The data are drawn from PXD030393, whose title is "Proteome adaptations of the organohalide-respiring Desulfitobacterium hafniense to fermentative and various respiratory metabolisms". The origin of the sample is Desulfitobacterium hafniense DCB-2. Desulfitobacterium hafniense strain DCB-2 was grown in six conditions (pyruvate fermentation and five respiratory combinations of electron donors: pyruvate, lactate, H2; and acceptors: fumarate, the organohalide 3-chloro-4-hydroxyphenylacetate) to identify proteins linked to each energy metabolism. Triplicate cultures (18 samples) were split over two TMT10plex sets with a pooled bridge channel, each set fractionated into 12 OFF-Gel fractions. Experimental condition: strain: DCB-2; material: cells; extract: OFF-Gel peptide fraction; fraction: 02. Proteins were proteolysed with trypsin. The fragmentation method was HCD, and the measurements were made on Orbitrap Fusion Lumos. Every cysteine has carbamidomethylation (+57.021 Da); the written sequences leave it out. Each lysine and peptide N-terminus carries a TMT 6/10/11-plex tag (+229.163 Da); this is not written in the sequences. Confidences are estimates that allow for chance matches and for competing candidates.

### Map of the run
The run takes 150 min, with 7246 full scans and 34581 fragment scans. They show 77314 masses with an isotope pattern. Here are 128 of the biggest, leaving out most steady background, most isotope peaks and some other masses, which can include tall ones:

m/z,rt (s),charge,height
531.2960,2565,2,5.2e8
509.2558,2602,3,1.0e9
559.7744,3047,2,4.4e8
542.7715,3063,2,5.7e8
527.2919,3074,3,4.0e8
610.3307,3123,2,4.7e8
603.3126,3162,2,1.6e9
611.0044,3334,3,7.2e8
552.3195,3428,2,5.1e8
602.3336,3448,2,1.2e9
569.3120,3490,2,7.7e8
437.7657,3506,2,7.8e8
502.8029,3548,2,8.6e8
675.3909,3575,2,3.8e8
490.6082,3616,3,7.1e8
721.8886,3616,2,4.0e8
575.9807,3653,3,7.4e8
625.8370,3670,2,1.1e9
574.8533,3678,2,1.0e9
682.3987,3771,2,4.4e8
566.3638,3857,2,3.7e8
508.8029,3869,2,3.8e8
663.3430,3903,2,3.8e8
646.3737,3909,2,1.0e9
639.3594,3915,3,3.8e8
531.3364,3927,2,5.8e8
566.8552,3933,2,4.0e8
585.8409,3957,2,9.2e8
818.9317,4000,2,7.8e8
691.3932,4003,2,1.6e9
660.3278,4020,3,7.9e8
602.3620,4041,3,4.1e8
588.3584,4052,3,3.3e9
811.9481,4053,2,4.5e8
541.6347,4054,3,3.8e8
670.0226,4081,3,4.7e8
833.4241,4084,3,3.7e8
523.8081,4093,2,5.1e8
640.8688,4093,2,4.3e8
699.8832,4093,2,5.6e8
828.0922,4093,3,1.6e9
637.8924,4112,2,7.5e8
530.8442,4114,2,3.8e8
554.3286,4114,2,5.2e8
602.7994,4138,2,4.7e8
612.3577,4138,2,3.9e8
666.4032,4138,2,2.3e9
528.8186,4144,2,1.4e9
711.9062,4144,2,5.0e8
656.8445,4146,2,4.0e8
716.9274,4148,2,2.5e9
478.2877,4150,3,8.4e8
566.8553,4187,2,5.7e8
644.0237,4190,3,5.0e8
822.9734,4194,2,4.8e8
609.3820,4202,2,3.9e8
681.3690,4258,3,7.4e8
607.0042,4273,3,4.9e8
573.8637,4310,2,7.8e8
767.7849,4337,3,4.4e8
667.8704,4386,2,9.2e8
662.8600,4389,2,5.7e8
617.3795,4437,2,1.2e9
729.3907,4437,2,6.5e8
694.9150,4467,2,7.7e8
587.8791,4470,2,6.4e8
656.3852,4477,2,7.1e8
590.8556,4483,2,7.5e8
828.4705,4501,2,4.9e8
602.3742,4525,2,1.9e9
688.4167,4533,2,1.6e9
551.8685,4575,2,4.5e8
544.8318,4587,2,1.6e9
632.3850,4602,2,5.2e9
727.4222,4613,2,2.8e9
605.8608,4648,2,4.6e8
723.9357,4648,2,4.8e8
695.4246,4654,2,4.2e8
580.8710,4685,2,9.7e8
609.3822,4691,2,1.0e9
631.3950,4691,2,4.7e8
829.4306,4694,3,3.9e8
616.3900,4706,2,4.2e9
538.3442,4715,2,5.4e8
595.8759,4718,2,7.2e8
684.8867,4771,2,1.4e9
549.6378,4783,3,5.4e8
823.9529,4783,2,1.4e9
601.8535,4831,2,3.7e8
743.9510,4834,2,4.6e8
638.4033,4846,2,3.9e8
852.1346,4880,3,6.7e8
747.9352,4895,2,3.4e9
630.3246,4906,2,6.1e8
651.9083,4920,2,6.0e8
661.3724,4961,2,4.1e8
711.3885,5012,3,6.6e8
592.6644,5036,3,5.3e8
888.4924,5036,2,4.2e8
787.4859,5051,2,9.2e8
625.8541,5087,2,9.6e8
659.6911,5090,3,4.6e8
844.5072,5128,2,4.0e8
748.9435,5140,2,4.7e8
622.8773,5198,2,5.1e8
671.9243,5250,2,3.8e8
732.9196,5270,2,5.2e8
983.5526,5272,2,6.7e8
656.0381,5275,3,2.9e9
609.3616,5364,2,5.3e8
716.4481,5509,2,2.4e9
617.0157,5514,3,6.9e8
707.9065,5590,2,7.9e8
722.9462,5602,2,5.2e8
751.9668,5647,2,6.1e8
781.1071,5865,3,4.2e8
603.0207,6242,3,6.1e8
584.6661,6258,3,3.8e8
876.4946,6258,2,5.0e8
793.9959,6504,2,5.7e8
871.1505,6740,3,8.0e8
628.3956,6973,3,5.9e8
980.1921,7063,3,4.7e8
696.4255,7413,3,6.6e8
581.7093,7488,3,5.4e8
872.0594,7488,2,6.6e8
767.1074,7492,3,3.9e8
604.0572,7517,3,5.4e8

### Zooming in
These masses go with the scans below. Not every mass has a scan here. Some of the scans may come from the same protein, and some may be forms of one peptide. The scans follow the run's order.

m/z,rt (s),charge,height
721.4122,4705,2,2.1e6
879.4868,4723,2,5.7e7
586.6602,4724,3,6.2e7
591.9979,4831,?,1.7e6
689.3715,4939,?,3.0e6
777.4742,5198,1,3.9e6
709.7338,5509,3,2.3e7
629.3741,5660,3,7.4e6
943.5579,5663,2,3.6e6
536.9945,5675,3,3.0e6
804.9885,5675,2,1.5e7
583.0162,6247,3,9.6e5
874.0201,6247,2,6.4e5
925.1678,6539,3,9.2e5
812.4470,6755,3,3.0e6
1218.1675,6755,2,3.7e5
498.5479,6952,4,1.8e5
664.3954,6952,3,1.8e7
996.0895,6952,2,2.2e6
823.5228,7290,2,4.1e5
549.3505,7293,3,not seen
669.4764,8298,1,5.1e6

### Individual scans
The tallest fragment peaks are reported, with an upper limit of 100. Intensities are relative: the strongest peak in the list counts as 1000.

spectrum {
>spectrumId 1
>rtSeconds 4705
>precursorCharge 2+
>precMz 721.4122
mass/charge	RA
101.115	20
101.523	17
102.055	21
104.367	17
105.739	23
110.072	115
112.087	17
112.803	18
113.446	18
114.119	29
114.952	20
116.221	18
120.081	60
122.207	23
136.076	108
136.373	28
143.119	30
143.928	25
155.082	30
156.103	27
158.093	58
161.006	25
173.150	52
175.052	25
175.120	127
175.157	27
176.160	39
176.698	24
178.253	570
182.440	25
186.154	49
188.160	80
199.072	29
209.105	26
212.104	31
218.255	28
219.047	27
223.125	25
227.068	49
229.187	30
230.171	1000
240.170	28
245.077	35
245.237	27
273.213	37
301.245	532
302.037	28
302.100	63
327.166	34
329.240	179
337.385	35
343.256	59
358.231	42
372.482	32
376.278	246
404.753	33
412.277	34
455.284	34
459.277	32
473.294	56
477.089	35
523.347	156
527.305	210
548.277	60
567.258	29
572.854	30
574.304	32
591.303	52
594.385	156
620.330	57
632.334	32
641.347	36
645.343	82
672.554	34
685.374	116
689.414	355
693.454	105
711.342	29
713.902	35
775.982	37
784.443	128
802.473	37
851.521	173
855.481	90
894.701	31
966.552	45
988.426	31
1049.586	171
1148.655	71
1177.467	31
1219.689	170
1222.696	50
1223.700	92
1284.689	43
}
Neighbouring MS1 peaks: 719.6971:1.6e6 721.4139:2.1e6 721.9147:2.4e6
Labelled peaks: 120.081: Imm-F, 230.171: intact tag, 301.245: a1, 329.240: b1, 376.278: y1, 412.277: b2-CH4SO, 523.347: y2, 527.305: b3-CH4SO, 591.303: b3, 594.385: y3, 685.374: b5-CH4SO, 689.414: precursor-CH4SO 2+, 693.454: y4, 784.443: b6-CH4SO, 851.521: y6, 855.481: b7-CH4SO, 966.552: y7, 1049.586: y8-CH4SO
Top hit: VM[Oxidation]DGTVAFK
Estimated confidence: near certain, 99%
Alternative assignments: none close
Source protein: ATP synthase subunit delta (atpH, B8FZ37)

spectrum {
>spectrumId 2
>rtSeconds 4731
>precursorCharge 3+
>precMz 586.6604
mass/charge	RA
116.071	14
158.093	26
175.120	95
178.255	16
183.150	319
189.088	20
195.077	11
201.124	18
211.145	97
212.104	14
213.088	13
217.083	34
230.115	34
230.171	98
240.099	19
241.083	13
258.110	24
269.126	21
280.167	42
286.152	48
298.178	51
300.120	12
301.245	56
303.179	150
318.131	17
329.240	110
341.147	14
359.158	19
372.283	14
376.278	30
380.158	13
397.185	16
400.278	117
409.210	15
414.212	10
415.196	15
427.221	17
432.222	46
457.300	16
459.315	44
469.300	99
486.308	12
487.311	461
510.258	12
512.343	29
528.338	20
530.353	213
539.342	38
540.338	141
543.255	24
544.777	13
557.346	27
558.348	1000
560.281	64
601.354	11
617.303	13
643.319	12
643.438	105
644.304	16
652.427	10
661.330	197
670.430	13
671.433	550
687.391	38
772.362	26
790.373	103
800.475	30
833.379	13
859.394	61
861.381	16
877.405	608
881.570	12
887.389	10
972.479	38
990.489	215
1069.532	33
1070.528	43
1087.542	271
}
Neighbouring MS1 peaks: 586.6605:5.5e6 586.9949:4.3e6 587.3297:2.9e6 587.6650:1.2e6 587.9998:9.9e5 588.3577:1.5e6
Labelled peaks: 158.093: y1-NH3, 175.120: y1, 183.150: int IP-CO, 189.088: int SE-CO, 201.124: int LS, 211.145: int IP, 212.104: int TQ-H2O, 217.083: int SE, 230.115: int TQ, 230.171: intact tag, 240.099: int QE-H2O, 258.110: int QE, 280.167: int PLS-H2O, 286.152: y2-NH3, 298.178: int PLS, 300.120: int SET-H2O, 301.245: a1, 303.179: y2, 318.131: int SET, 329.240: b1, 341.147: int ETQ-H2O, 359.158: int ETQ, 372.283: a2, 400.278: b2, 414.212: y3-H2O, 415.196: y3-NH3, 427.221: int PLSE, 432.222: y3, 459.315: a3, 469.300: b3-H2O, 487.311: b3, 530.353: a4, 540.338: b4-H2O, 543.255: y4-NH3, 558.348: b4, 560.281: y4, 643.319: y5-H2O, 643.438: a5, 644.304: y5-NH3, 661.330: y5, 671.433: b5, 772.362: y6-H2O, 790.373: y6, 859.394: y7-H2O, 877.405: y7, 881.570: b7, 972.479: y8-H2O, 990.489: y8, 1069.532: y9-H2O, 1070.528: y9-H2O isotope, 1087.542: y9
Top hit: VASAIPLSETQEQR
Estimated confidence: near certain, 99%
Alternative assignments: none close
Source protein: ATP synthase subunit delta (atpH, B8FZ37)

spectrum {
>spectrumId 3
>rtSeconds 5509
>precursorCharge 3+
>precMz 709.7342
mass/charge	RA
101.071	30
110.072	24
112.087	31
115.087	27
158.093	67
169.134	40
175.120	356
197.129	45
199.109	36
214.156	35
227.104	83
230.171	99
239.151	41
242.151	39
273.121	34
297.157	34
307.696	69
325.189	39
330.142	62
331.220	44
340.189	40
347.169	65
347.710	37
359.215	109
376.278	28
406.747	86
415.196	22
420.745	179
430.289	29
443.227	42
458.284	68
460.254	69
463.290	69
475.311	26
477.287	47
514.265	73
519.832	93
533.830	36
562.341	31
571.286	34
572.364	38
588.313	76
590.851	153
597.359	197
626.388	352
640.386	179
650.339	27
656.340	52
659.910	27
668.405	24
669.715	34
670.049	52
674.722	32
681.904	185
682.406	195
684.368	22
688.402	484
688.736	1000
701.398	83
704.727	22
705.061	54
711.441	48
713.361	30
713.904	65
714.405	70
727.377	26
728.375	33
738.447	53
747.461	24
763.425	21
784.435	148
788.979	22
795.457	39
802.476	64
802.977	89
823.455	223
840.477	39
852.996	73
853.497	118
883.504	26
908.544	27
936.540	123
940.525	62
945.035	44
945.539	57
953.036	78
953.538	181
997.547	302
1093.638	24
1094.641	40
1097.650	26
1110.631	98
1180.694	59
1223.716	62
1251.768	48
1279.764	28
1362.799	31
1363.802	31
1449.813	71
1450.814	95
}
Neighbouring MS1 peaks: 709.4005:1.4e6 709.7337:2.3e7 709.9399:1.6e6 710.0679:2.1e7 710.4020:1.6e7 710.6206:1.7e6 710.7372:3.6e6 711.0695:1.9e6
Labelled peaks: 101.071: Imm-Q, 112.087: Imm-R-NH3, 158.093: y1-NH3, 175.120: y1, 230.171: intact tag, 273.121: y2-NH3, 307.696: b3 2+, 330.142: y3-NH3, 331.220: a1, 340.189: int PEL, 347.169: y3, 347.710: b4-NH3 2+, 359.215: b1, 420.745: b5 2+, 430.289: a2, 443.227: y4-NH3, 458.284: b2, 460.254: y4, 477.287: b6 2+, 533.830: b7 2+, 562.341: b8 2+, 571.286: y5-NH3, 588.313: y5, 590.851: b9 2+, 597.359: b3-NH3, 640.386: b10 2+, 684.368: y6-NH3, 688.402: precursor-CH4SO 3+, 688.736: precursor-CH4SO 3+ isotope, 701.398: y6, 711.441: b4, 713.904: b11 2+, 714.405: b11 2+ isotope, 784.435: y7-CH4SO, 823.455: b5-NH3, 840.477: b5, 883.504: y8-CH4SO, 936.540: b6-NH3, 940.525: y9-CH4SO, 997.547: y10-CH4SO, 1110.631: y11-CH4SO, 1180.694: b9, 1223.716: y12-CH4SO, 1251.768: a10, 1279.764: b10, 1362.799: b11-CH4SO, 1363.802: b11-CH4SO isotope, 1449.813: y14-CH4SO, 1450.814: y14-CH4SO isotope
Top hit: EVRPELIGGVM[Oxidation]IQIGDR
Estimated confidence: near certain, 99%
Alternative assignments: none close
Source protein: ATP synthase subunit delta (atpH, B8FZ37)

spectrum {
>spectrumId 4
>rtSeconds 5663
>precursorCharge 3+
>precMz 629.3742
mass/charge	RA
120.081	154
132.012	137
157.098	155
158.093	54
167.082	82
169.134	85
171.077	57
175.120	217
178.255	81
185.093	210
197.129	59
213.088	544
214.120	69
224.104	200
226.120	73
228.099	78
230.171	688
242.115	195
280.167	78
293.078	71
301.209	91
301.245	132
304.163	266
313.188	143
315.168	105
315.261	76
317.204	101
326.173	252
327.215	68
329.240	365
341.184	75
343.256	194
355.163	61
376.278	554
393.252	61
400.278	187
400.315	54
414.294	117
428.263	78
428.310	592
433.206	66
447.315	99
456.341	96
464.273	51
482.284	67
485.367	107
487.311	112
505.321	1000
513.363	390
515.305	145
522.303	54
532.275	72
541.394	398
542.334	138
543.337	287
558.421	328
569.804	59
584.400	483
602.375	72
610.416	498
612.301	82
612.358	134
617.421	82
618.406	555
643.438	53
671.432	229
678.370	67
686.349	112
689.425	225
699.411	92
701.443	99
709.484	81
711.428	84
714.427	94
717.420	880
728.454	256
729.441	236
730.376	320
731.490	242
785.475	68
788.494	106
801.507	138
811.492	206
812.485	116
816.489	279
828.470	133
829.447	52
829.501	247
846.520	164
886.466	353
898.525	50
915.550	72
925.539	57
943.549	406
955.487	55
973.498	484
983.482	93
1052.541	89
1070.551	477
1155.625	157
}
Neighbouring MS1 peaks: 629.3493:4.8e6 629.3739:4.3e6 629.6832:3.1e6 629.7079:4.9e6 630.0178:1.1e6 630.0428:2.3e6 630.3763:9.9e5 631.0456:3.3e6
Labelled peaks: 230.171: intact tag, 315.261: a1, 326.173: int PDL, 343.256: b1, 376.278: y1, 400.278: b2, 485.367: a3, 487.311: y2-H2O, 505.321: y2, 513.363: b3, 584.400: b4, 618.406: y3, 643.438: a5, 671.432: b5, 678.370: y11-H2O 2+, 728.454: b6, 731.490: y4, 801.507: a7, 811.492: b7-H2O, 829.501: b7, 846.520: y5, 915.550: a8, 925.539: b8-H2O, 943.549: b8, 1155.625: b10
Top hit: LGLASGTNPDLIEK
Estimated confidence: near certain, 99%
Alternative assignments: none close
Source protein: Endonuclease III (nth, B8G019)

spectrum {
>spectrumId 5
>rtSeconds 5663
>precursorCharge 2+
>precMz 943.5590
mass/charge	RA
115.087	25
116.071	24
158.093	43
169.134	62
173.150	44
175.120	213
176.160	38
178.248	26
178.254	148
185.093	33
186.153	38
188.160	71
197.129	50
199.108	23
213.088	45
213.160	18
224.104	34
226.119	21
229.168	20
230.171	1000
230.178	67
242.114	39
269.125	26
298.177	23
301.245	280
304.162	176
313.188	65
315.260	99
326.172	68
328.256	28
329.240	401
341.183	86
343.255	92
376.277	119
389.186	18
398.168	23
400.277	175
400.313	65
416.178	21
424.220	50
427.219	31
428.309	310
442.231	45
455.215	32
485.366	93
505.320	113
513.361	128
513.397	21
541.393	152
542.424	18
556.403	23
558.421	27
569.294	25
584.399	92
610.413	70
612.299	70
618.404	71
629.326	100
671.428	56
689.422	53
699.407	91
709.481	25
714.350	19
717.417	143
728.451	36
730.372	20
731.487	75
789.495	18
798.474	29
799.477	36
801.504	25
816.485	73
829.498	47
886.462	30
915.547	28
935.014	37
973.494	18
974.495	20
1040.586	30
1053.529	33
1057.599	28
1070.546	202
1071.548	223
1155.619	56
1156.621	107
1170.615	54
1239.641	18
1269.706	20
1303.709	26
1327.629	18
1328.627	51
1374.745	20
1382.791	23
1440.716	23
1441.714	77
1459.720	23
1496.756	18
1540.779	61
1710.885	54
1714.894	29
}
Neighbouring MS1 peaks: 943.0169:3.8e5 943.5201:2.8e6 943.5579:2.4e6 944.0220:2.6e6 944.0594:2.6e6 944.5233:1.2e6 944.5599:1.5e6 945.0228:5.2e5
The same neutral mass as scan 4, at another charge and at about the same time. Recurring here: scan 4's b5, b6, b7, b10, y1, y2, y3 and y4.
Labelled peaks: 230.171: intact tag, 315.260: a1, 343.255: b1, 376.277: y1, 400.277: b2, 485.366: a3, 505.320: y2, 513.361: b3, 556.403: a4, 584.399: b4, 618.404: y3, 671.428: b5, 728.451: b6, 731.487: y4, 801.504: a7, 829.498: b7, 1040.586: b9, 1155.619: b10
Top hit: LGLASGTNPDLIEK
Estimated confidence: near certain, 99%
Alternative assignments: none close
Source protein: Endonuclease III (nth, B8G019)

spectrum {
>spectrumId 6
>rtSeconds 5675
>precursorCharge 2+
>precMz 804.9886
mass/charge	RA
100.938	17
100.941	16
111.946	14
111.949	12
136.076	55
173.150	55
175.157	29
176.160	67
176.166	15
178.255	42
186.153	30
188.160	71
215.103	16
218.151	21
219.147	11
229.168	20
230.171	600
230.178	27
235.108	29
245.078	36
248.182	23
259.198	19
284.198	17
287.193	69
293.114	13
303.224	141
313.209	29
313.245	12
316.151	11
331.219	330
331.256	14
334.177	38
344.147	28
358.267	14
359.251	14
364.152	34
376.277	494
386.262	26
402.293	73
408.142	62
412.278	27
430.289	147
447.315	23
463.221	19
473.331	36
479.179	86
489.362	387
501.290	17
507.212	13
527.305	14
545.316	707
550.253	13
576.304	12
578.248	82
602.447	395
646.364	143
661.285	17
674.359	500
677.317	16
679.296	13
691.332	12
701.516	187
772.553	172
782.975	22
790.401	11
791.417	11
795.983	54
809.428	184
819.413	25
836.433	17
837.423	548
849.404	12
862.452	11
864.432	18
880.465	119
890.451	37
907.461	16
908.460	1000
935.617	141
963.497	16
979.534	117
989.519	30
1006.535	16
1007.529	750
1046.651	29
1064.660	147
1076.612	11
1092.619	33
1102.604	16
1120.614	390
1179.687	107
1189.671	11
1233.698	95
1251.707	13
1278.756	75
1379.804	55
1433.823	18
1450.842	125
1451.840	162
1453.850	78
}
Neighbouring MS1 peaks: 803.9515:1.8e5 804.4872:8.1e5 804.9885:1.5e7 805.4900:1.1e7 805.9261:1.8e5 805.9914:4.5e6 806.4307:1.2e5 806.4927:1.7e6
Labelled peaks: 136.076: Imm-Y, 215.103: int VD, 230.171: intact tag, 235.108: int YA, 245.078: int DE, 284.198: int AVI, 293.114: int EY, 303.224: a1, 331.219: b1, 334.177: int YAV, 344.147: int VDE, 358.267: y1-H2O, 359.251: y1-NH3, 364.152: int EYA, 376.277: y1, 402.293: a2, 408.142: int DEY, 412.278: b2-H2O, 430.289: b2, 463.221: int EYAV, 479.179: int DEYA, 489.362: y2, 507.212: int VDEY, 527.305: b3-H2O, 545.316: b3, 602.447: y3, 646.364: a4, 674.359: b4, 701.516: y4, 772.553: y5, 795.983: precursor-H2O 2+, 809.428: a5, 819.413: b5-H2O, 837.423: b5, 880.465: a6, 890.451: b6-H2O, 908.460: b6, 935.617: y6, 979.534: a7, 989.519: b7-H2O, 1007.529: b7, 1046.651: y7-H2O, 1064.660: y7, 1092.619: a8, 1102.604: b8-H2O, 1120.614: b8, 1179.687: y8, 1233.698: b9, 1278.756: y9
Top hit: TVDEYAVIIK
Estimated confidence: near certain, 99%
Alternative assignments: none close
Source protein: Type III pantothenate kinase (coaX, B8FZE5)

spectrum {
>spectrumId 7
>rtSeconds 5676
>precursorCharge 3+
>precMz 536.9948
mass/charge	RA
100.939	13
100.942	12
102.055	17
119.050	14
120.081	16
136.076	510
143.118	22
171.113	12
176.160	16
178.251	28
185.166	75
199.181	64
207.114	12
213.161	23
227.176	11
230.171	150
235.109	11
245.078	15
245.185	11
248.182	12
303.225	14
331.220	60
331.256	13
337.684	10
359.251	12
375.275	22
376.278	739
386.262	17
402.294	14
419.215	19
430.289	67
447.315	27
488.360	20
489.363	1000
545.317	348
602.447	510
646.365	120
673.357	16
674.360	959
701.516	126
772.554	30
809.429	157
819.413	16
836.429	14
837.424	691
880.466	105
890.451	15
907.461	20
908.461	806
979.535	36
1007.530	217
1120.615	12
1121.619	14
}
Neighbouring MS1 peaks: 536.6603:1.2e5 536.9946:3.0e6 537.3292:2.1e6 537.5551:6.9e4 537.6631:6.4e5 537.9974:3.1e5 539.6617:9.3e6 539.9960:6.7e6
The same neutral mass as scan 6, at another charge and at about the same time. Shared peaks include scan 6's b6, b7, b8, y1, y2, y3, y4 and y5.
Labelled peaks: 102.055: Imm-E, 136.076: Imm-Y, 143.118: int AV-CO, 171.113: int AV, 185.166: int VI-CO, 199.181: int II-CO, 207.114: int YA-CO, 213.161: int VI, 227.176: int II, 230.171: intact tag, 235.109: int YA, 245.078: int DE, 245.185: y2 2+, 303.225: a1, 331.220: b1, 359.251: y1-NH3, 376.278: y1, 402.294: a2, 430.289: b2, 489.363: y2, 545.317: b3, 602.447: y3, 646.365: a4, 674.360: b4, 701.516: y4, 772.554: y5, 809.429: a5, 819.413: b5-H2O, 837.424: b5, 880.466: a6, 890.451: b6-H2O, 908.461: b6, 979.535: a7, 1007.530: b7, 1120.615: b8, 1121.619: b8 isotope
Top hit: TVDEYAVIIK
Estimated confidence: near certain, 99%
Alternative assignments: none close
Source protein: Type III pantothenate kinase (coaX, B8FZE5)

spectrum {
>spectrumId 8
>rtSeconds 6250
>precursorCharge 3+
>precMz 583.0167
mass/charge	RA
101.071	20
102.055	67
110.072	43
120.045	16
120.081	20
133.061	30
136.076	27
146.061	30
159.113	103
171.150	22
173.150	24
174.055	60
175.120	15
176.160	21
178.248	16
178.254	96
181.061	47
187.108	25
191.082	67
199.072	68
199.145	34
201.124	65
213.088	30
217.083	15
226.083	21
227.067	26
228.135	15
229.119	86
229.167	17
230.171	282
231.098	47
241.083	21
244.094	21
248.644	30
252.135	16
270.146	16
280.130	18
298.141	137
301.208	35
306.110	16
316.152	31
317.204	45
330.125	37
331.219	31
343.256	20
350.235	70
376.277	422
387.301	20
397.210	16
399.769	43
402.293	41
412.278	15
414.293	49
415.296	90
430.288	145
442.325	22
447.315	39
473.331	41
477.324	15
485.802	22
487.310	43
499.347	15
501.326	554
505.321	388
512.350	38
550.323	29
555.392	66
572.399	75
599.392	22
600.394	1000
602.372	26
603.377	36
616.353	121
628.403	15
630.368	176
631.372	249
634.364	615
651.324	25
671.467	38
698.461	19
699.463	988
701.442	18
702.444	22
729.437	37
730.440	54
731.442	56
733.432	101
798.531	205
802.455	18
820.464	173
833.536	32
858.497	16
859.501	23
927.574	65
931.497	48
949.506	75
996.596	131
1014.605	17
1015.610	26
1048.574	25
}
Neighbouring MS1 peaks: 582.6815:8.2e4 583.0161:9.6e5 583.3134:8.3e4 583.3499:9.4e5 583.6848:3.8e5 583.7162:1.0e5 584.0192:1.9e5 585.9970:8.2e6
Labelled peaks: 102.055: Imm-E, 159.113: int SV-CO, 171.150: int VV-CO, 187.108: int SV, 199.072: int ES-H2O, 199.145: int VV, 201.124: int VE-CO, 217.083: int ES, 229.119: int VE, 230.171: intact tag, 298.141: int VES-H2O, 316.152: int VES, 317.204: b1, 376.277: y1, 402.293: a2, 412.278: b2-H2O, 430.288: b2, 473.331: a3, 487.310: y2-H2O, 501.326: b3, 505.321: y2, 572.399: a4, 600.394: b4, 616.353: y3-H2O, 634.364: y3, 671.467: a5, 699.463: b5, 733.432: y4, 798.531: b6, 802.455: y5-H2O, 820.464: y5, 927.574: b7, 931.497: y6-H2O, 949.506: y6, 996.596: b8-H2O, 1014.605: b8, 1048.574: y7
Top hit: SIAVVVESVEEK
Estimated confidence: near certain, 99%
Alternative assignments: none close
Source protein: GTPase Era (era, B8FUL0)

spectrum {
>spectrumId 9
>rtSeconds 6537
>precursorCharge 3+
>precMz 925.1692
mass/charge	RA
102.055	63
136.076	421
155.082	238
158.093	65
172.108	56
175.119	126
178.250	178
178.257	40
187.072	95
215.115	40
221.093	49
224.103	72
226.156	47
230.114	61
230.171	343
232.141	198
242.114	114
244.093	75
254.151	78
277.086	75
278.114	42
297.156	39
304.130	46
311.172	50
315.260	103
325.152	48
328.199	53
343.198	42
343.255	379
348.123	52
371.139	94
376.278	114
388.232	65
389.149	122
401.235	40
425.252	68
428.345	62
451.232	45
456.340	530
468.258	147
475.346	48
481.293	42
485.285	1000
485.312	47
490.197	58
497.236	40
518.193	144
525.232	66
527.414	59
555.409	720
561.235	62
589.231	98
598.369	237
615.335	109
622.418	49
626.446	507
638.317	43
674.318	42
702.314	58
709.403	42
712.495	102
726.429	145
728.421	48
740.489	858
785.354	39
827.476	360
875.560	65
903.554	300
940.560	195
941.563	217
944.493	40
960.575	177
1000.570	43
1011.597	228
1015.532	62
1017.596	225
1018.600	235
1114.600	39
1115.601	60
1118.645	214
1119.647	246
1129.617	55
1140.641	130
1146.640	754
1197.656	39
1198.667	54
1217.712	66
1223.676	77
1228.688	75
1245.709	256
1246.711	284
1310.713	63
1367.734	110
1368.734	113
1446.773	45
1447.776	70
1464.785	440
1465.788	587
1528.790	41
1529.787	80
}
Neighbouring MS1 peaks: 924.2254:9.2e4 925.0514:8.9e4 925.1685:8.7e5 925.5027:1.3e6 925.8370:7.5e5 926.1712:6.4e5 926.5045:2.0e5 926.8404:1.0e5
Labelled peaks: 102.055: Imm-E, 136.076: Imm-Y, 155.082: int PG, 158.093: y1-NH3, 175.119: y1, 187.072: int GE, 215.115: y2-NH3, 221.093: int YG, 230.114: int TQ, 230.171: intact tag, 232.141: y2, 244.093: int GGE, 254.151: int PGV, 278.114: int NY, 311.172: int PGVG, 315.260: a1, 343.198: int LTQ, 343.255: b1, 348.123: int SME, 388.232: y4, 389.149: int P[Oxidation]GSM, 428.345: a2, 456.340: b2, 468.258: y5-NH3, 485.285: y5, 518.193: int P[Oxidation]GSME, 527.414: a3, 555.409: b3, 589.231: int P[Oxidation]GSMEA, 598.369: y6, 626.446: b4, 709.403: y7-NH3, 712.495: a5, 726.429: y7, 740.489: b5, 827.476: y8, 875.560: a6, 903.554: b6, 940.560: y9, 941.563: y9 isotope, 960.575: b7, 1000.570: b8-NH3, 1011.597: y10, 1017.596: b8, 1018.600: b8 isotope, 1118.645: a9, 1119.647: a9 isotope, 1129.617: b9-NH3, 1140.641: y11, 1146.640: b9, 1217.712: a10, 1228.688: b10-NH3, 1245.709: b10, 1246.711: b10 isotope, 1528.790: y15
Top hit: ILVANYGGEVP[Oxidation]GSMEALTQLPGVGR
Estimated confidence: toss-up, 55%
Alternative assignments: ILVANYGGEVPGSM[Oxidation]EALTQLPGVGR, toss-up, 45%
Too few site-determining ions to place the modification firmly.
Source protein: Endonuclease III (nth, B8G019)

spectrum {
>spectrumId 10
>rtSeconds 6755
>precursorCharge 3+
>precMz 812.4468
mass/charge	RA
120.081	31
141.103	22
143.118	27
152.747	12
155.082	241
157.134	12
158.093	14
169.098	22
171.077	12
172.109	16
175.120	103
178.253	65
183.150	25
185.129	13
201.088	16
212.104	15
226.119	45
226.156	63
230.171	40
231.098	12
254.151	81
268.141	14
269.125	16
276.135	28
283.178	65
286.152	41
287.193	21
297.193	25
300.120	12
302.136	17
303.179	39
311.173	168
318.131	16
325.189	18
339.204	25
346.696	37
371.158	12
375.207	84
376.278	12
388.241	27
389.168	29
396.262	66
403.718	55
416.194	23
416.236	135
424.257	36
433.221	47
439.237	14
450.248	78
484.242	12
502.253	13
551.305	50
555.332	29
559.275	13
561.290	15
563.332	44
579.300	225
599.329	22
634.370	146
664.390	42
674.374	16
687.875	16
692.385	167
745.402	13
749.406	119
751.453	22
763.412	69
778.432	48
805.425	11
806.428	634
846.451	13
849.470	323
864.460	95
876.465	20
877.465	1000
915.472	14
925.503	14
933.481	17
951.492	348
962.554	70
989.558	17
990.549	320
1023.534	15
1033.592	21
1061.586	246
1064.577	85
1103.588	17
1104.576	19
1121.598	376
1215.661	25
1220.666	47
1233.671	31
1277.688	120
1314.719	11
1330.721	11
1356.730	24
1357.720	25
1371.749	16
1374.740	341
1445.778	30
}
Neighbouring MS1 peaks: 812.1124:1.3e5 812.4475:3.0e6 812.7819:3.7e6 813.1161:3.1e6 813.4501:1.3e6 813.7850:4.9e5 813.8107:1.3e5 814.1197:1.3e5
Labelled peaks: 120.081: Imm-F, 141.103: int AP-CO, 155.082: int PG, 157.134: int AI-CO, 158.093: y1-NH3, 169.098: int AP, 175.120: y1, 185.129: int AI, 201.088: int EA, 226.119: int APG, 230.171: intact tag, 231.098: int TE, 254.151: int PGV, 276.135: int FQ, 286.152: y2-NH3, 287.193: b1, 300.120: int STE-H2O, 302.136: int TEA, 303.179: y2, 311.173: int PGVG, 318.131: int STE, 325.189: int APGV, 339.204: int IAPG, 388.241: a2, 389.168: int STEA, 416.236: b2, 424.257: int PGVGI, 433.221: y3-NH3, 450.248: y3, 551.305: a3, 563.332: y4, 579.300: b3, 634.370: y5, 664.390: a4, 674.374: b4-H2O, 687.875: y13 2+, 692.385: b4, 745.402: y6-H2O, 749.406: b5, 763.412: y6, 778.432: a6, 806.428: b6, 846.451: y7-H2O, 849.470: a7, 864.460: y7, 877.465: b7, 933.481: y8-H2O, 951.492: y8, 962.554: a8, 990.549: b8, 1033.592: a9, 1061.586: b9, 1064.577: y9, 1103.588: y10-H2O, 1104.576: y10-NH3, 1121.598: y10, 1215.661: b11, 1220.666: y11, 1277.688: y12, 1314.719: b12, 1356.730: y13-H2O, 1357.720: y13-NH3, 1371.749: b13, 1374.740: y13, 1445.778: y14
Top hit: GEYLGGAIAPGVGISTEALFQR
Estimated confidence: near certain, 99%
Alternative assignments: none close
Source protein: Type III pantothenate kinase (coaX, B8FZE5)

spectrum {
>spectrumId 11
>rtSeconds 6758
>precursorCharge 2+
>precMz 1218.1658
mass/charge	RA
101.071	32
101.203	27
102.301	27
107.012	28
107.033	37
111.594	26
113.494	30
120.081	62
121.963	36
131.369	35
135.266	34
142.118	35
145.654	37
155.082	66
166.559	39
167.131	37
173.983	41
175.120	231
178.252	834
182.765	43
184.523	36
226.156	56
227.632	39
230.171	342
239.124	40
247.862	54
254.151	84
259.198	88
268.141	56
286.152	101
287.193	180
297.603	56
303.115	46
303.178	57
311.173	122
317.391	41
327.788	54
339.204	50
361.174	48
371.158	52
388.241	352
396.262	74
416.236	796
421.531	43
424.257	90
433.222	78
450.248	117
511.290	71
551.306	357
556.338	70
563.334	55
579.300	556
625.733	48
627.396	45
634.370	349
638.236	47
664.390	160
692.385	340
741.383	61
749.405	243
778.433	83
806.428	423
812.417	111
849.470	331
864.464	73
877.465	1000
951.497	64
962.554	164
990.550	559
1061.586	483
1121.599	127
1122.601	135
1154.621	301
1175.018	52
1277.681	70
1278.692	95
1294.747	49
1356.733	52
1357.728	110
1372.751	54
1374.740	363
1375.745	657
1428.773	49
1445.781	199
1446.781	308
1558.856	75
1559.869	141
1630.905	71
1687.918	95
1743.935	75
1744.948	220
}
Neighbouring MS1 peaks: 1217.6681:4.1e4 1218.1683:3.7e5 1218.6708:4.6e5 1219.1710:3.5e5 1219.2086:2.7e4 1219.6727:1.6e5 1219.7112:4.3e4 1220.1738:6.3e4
The same neutral mass as scan 10, at another charge and at about the same time. Shared peaks include scan 10's y4, y5, y7, y8, y10, y12, y13 and y14.
Labelled peaks: 101.071: Imm-Q, 120.081: Imm-F, 155.082: int PG, 175.120: y1, 230.171: intact tag, 254.151: int PGV, 259.198: a1, 286.152: y2-NH3, 287.193: b1, 303.178: y2, 311.173: int PGVG, 339.204: int IAPG, 388.241: a2, 416.236: b2, 424.257: int PGVGI, 433.222: y3-NH3, 450.248: y3, 511.290: int PGVGIS, 551.306: a3, 563.334: y4, 579.300: b3, 634.370: y5, 664.390: a4, 692.385: b4, 749.405: b5, 778.433: a6, 806.428: b6, 849.470: a7, 864.464: y7, 877.465: b7, 951.497: y8, 962.554: a8, 990.550: b8, 1061.586: b9, 1121.599: y10, 1122.601: y10 isotope, 1277.681: y12, 1278.692: y12 isotope, 1356.733: y13-H2O, 1357.728: y13-NH3, 1374.740: y13, 1445.781: y14, 1446.781: y14 isotope, 1558.856: y15, 1743.935: y18
Top hit: GEYLGGAIAPGVGISTEALFQR
Estimated confidence: near certain, 99%
Alternative assignments: none close
Source protein: Type III pantothenate kinase (coaX, B8FZE5)

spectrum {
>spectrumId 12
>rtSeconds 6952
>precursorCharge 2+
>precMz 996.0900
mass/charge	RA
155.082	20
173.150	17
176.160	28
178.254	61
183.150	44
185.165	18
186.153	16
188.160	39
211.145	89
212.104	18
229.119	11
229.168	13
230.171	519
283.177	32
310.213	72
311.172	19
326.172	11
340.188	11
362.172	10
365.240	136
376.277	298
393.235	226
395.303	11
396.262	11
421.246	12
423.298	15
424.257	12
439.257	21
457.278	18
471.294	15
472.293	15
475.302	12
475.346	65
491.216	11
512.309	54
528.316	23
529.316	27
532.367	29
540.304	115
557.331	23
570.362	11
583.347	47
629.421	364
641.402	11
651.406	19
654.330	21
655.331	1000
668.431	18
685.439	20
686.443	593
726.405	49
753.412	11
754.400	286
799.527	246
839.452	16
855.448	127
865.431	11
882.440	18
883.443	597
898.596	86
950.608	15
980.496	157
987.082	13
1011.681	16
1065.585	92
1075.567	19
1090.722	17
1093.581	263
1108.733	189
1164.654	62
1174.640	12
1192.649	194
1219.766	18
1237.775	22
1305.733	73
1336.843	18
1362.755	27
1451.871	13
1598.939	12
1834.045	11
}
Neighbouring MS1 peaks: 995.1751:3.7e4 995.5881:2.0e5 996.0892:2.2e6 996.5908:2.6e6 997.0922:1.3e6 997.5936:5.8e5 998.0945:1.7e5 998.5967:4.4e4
Labelled peaks: 155.082: int GP, 183.150: int PL-CO, 211.145: int PL, 212.104: int GPG, 229.119: int VE, 230.171: intact tag, 310.213: int PLV, 311.172: int GPGV, 326.172: int VEP, 340.188: int EPL, 362.172: int FDV, 365.240: a1, 376.277: y1, 393.235: b1, 423.298: int PLVI, 439.257: int VEPL, 475.346: y2, 491.216: int FDVE, 512.309: a2, 532.367: y3, 540.304: b2, 629.421: y4, 655.331: b3, 686.443: y5, 726.405: a4, 754.400: b4, 799.527: y6, 855.448: a5, 865.431: b5-H2O, 883.443: b5, 898.596: y7, 980.496: b6, 987.082: precursor-H2O 2+, 1011.681: y8, 1065.585: a7, 1075.567: b7-H2O, 1093.581: b7, 1108.733: y9, 1164.654: a8, 1174.640: b8-H2O, 1192.649: b8, 1219.766: y10-H2O, 1237.775: y10, 1305.733: b9, 1336.843: y11, 1362.755: b10, 1451.871: y12, 1598.939: y13
Top hit: YFDVEPLVIGPGVK
Estimated confidence: near certain, 99%
Alternative assignments: none close
Source protein: Type III pantothenate kinase (coaX, B8FZE5)

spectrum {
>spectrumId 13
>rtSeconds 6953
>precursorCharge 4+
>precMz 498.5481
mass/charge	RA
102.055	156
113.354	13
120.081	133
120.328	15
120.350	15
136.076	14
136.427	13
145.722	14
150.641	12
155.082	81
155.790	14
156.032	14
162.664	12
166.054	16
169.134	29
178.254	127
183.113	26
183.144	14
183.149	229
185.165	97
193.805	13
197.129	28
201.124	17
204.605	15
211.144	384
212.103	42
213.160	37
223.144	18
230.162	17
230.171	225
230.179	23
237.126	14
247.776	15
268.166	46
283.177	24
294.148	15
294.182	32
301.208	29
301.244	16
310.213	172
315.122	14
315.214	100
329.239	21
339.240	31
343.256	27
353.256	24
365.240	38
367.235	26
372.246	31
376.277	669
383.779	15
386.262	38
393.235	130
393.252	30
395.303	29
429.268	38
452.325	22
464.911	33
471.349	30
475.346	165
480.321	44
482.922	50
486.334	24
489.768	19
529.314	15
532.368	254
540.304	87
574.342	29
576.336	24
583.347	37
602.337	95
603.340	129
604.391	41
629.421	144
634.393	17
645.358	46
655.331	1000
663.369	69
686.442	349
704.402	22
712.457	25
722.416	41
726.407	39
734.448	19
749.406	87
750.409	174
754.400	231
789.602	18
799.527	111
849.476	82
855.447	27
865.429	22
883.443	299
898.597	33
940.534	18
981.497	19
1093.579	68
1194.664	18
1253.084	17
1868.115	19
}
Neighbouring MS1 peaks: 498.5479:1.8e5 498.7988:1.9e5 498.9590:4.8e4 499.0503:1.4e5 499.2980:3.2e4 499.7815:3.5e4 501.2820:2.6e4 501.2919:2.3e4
The same neutral mass as scan 12, at another charge and at about the same time. Shared peaks include that scan's b7, y1, y2, y3, y4, y5, y6 and y7.
Labelled peaks: 102.055: Imm-E, 120.081: Imm-F, 136.076: Imm-Y, 155.082: int GP, 183.149: int PL-CO, 185.165: int LV-CO, 211.144: int PL, 212.103: int GPG, 213.160: int LV, 230.171: intact tag, 268.166: int IGP, 310.213: int PLV, 315.214: y4 2+, 365.240: a1, 367.235: int VIGP, 376.277: y1, 393.235: b1, 475.346: y2, 480.321: int PLVIG, 532.368: y3, 540.304: b2, 629.421: y4, 655.331: b3, 686.442: y5, 726.407: a4, 754.400: b4, 799.527: y6, 855.447: a5, 865.429: b5-H2O, 883.443: b5, 898.597: y7, 1093.579: b7
Top hit: YFDVEPLVIGPGVK
Estimated confidence: near certain, 99%
Alternative assignments: none close
Source protein: Type III pantothenate kinase (coaX, B8FZE5)

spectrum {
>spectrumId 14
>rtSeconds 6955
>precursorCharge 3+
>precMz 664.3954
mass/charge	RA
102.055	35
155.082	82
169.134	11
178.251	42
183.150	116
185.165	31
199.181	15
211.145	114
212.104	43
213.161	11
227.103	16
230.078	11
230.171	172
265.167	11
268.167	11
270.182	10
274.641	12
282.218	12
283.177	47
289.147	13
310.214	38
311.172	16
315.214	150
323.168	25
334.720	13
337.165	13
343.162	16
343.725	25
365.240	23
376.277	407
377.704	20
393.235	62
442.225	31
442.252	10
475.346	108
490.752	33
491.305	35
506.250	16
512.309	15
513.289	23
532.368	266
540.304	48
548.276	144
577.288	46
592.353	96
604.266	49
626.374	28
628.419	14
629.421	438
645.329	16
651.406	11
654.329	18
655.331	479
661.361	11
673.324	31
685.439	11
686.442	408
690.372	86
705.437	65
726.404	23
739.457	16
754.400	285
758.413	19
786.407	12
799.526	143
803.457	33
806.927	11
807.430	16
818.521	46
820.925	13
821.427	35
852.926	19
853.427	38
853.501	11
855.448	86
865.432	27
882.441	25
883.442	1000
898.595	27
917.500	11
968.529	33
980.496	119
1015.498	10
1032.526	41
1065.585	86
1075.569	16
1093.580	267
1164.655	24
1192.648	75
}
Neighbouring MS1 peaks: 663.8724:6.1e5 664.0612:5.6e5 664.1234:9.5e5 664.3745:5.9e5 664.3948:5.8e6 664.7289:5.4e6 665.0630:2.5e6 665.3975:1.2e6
The same neutral mass as scan 12, in a different charge state and at about the same time. Shared peaks include that scan's b8, y1, y2, y3, y4, y5, y6 and y7.
Labelled peaks: 102.055: Imm-E, 155.082: int GP, 183.150: int PL-CO, 185.165: int LV-CO, 211.145: int PL, 212.104: int GPG, 213.161: int LV, 227.103: int EP, 230.171: intact tag, 268.167: int IGP, 270.182: int VIG, 310.214: int PLV, 311.172: int GPGV, 315.214: y4 2+, 343.725: y5 2+, 365.240: a1, 376.277: y1, 393.235: b1, 475.346: y2, 512.309: a2, 532.368: y3, 540.304: b2, 629.421: y4, 655.331: b3, 686.442: y5, 726.404: a4, 754.400: b4, 799.526: y6, 855.448: a5, 865.432: b5-H2O, 883.442: b5, 898.595: y7, 980.496: b6, 1065.585: a7, 1075.569: b7-H2O, 1093.580: b7, 1164.655: a8, 1192.648: b8
Top hit: YFDVEPLVIGPGVK
Estimated confidence: near certain, 99%
Alternative assignments: none close
Source protein: Type III pantothenate kinase (coaX, B8FZE5)

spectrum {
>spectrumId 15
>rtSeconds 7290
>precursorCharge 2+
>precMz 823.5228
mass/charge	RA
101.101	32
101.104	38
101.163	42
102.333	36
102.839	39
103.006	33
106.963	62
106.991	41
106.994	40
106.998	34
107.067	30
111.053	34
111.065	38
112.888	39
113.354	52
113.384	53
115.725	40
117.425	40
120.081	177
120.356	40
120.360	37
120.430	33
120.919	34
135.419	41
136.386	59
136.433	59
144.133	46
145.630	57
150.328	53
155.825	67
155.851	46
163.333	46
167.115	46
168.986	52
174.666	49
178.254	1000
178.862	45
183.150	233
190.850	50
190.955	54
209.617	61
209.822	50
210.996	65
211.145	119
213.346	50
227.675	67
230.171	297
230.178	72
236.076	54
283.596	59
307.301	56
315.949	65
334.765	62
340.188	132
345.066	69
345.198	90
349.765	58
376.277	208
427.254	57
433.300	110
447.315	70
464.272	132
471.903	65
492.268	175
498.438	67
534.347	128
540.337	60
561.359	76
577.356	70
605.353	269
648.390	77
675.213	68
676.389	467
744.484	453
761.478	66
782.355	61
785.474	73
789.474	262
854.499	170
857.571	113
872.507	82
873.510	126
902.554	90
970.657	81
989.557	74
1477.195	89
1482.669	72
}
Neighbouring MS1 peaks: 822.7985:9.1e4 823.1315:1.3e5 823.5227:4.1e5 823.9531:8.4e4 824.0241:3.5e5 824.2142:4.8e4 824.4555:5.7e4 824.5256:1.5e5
Labelled peaks: 120.081: Imm-F, 230.171: intact tag, 345.198: b1, 376.277: y1, 447.315: y2, 464.272: a2, 492.268: b2, 534.347: y3, 577.356: a3, 605.353: b3, 648.390: a4, 676.389: b4, 744.484: y5, 761.478: a5, 789.474: b5, 857.571: y6, 902.554: b6, 970.657: y7
Top hit: DFLAILPISAK
Estimated confidence: near certain, 99%
Alternative assignments: none close
Source protein: GTPase Era (era, B8FUL0)

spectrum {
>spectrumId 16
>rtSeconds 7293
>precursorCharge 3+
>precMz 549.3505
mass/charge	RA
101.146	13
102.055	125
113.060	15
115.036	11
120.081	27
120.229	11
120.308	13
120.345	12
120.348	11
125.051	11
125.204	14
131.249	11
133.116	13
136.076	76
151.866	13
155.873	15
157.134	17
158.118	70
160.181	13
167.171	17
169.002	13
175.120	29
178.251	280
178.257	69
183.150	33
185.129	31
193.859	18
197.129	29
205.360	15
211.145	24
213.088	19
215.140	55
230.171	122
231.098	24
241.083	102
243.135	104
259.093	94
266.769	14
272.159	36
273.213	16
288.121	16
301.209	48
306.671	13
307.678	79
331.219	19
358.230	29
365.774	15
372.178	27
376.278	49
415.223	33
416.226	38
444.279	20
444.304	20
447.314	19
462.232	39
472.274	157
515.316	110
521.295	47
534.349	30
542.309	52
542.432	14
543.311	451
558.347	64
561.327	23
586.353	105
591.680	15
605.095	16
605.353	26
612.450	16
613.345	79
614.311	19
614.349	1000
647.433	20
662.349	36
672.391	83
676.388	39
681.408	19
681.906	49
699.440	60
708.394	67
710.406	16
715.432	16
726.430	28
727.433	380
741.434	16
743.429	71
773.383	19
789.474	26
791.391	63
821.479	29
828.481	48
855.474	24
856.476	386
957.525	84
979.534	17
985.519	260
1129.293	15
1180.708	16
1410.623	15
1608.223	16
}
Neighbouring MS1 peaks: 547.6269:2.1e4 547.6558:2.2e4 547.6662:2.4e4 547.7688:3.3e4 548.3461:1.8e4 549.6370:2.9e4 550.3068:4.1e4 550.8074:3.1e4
Same neutral mass as scan 15, in a different charge state and at about the same time. The peaks in common include that scan's b3, b4, b5, y1, y2 and y3.
Labelled peaks: 120.081: Imm-F, 230.171: intact tag, 376.278: y1, 447.314: y2, 534.349: y3, 605.353: b3, 647.433: y4, 676.388: b4, 789.474: b5
Top hit: DFLAILPISAK
Estimated confidence: very likely, 90%
Alternative assignments: none close
Source protein: GTPase Era (era, B8FUL0)

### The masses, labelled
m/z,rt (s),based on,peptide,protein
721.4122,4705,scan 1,VM[Oxidation]DGTVAFK,atpH
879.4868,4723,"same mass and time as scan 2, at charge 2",VASAIPLSETQEQR,atpH
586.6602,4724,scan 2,VASAIPLSETQEQR,atpH
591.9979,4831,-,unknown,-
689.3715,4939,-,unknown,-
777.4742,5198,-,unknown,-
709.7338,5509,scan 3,EVRPELIGGVM[Oxidation]IQIGDR,atpH
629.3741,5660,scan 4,LGLASGTNPDLIEK,nth
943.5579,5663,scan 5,LGLASGTNPDLIEK,nth
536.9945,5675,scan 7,TVDEYAVIIK,coaX
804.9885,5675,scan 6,TVDEYAVIIK,coaX
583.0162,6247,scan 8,SIAVVVESVEEK,era
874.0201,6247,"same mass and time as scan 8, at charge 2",SIAVVVESVEEK,era
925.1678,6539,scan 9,ILVANYGGEVP[Oxidation]GSMEALTQLPGVGR (site uncertain),nth
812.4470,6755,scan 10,GEYLGGAIAPGVGISTEALFQR,coaX
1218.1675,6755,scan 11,GEYLGGAIAPGVGISTEALFQR,coaX
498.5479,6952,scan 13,YFDVEPLVIGPGVK,coaX
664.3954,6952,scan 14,YFDVEPLVIGPGVK,coaX
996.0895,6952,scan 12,YFDVEPLVIGPGVK,coaX
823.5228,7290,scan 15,DFLAILPISAK,era
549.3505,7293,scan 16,DFLAILPISAK,era
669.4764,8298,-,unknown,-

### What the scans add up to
- Scans 1, 2 and 3: 3 peptides of ATP synthase subunit delta (atpH, B8FZ37). These scans cover residues 111-124 and 142-167 of its 178 residues.
- Scans 4, 5 and 9: 2 peptides of Endonuclease III (nth, B8G019). These scans cover residues 93-117 and 146-159 of its 208 residues.
- Scans 6, 7, 10, 11, 12, 13 and 14: 3 peptides of Type III pantothenate kinase (coaX, B8FZE5). These scans cover residues 35-44, 80-93 and 143-164 of its 258 residues.
- Scans 8, 15 and 16: 2 peptides of GTPase Era (era, B8FUL0). These scans cover residues 150-160 and 216-227 of its 303 residues.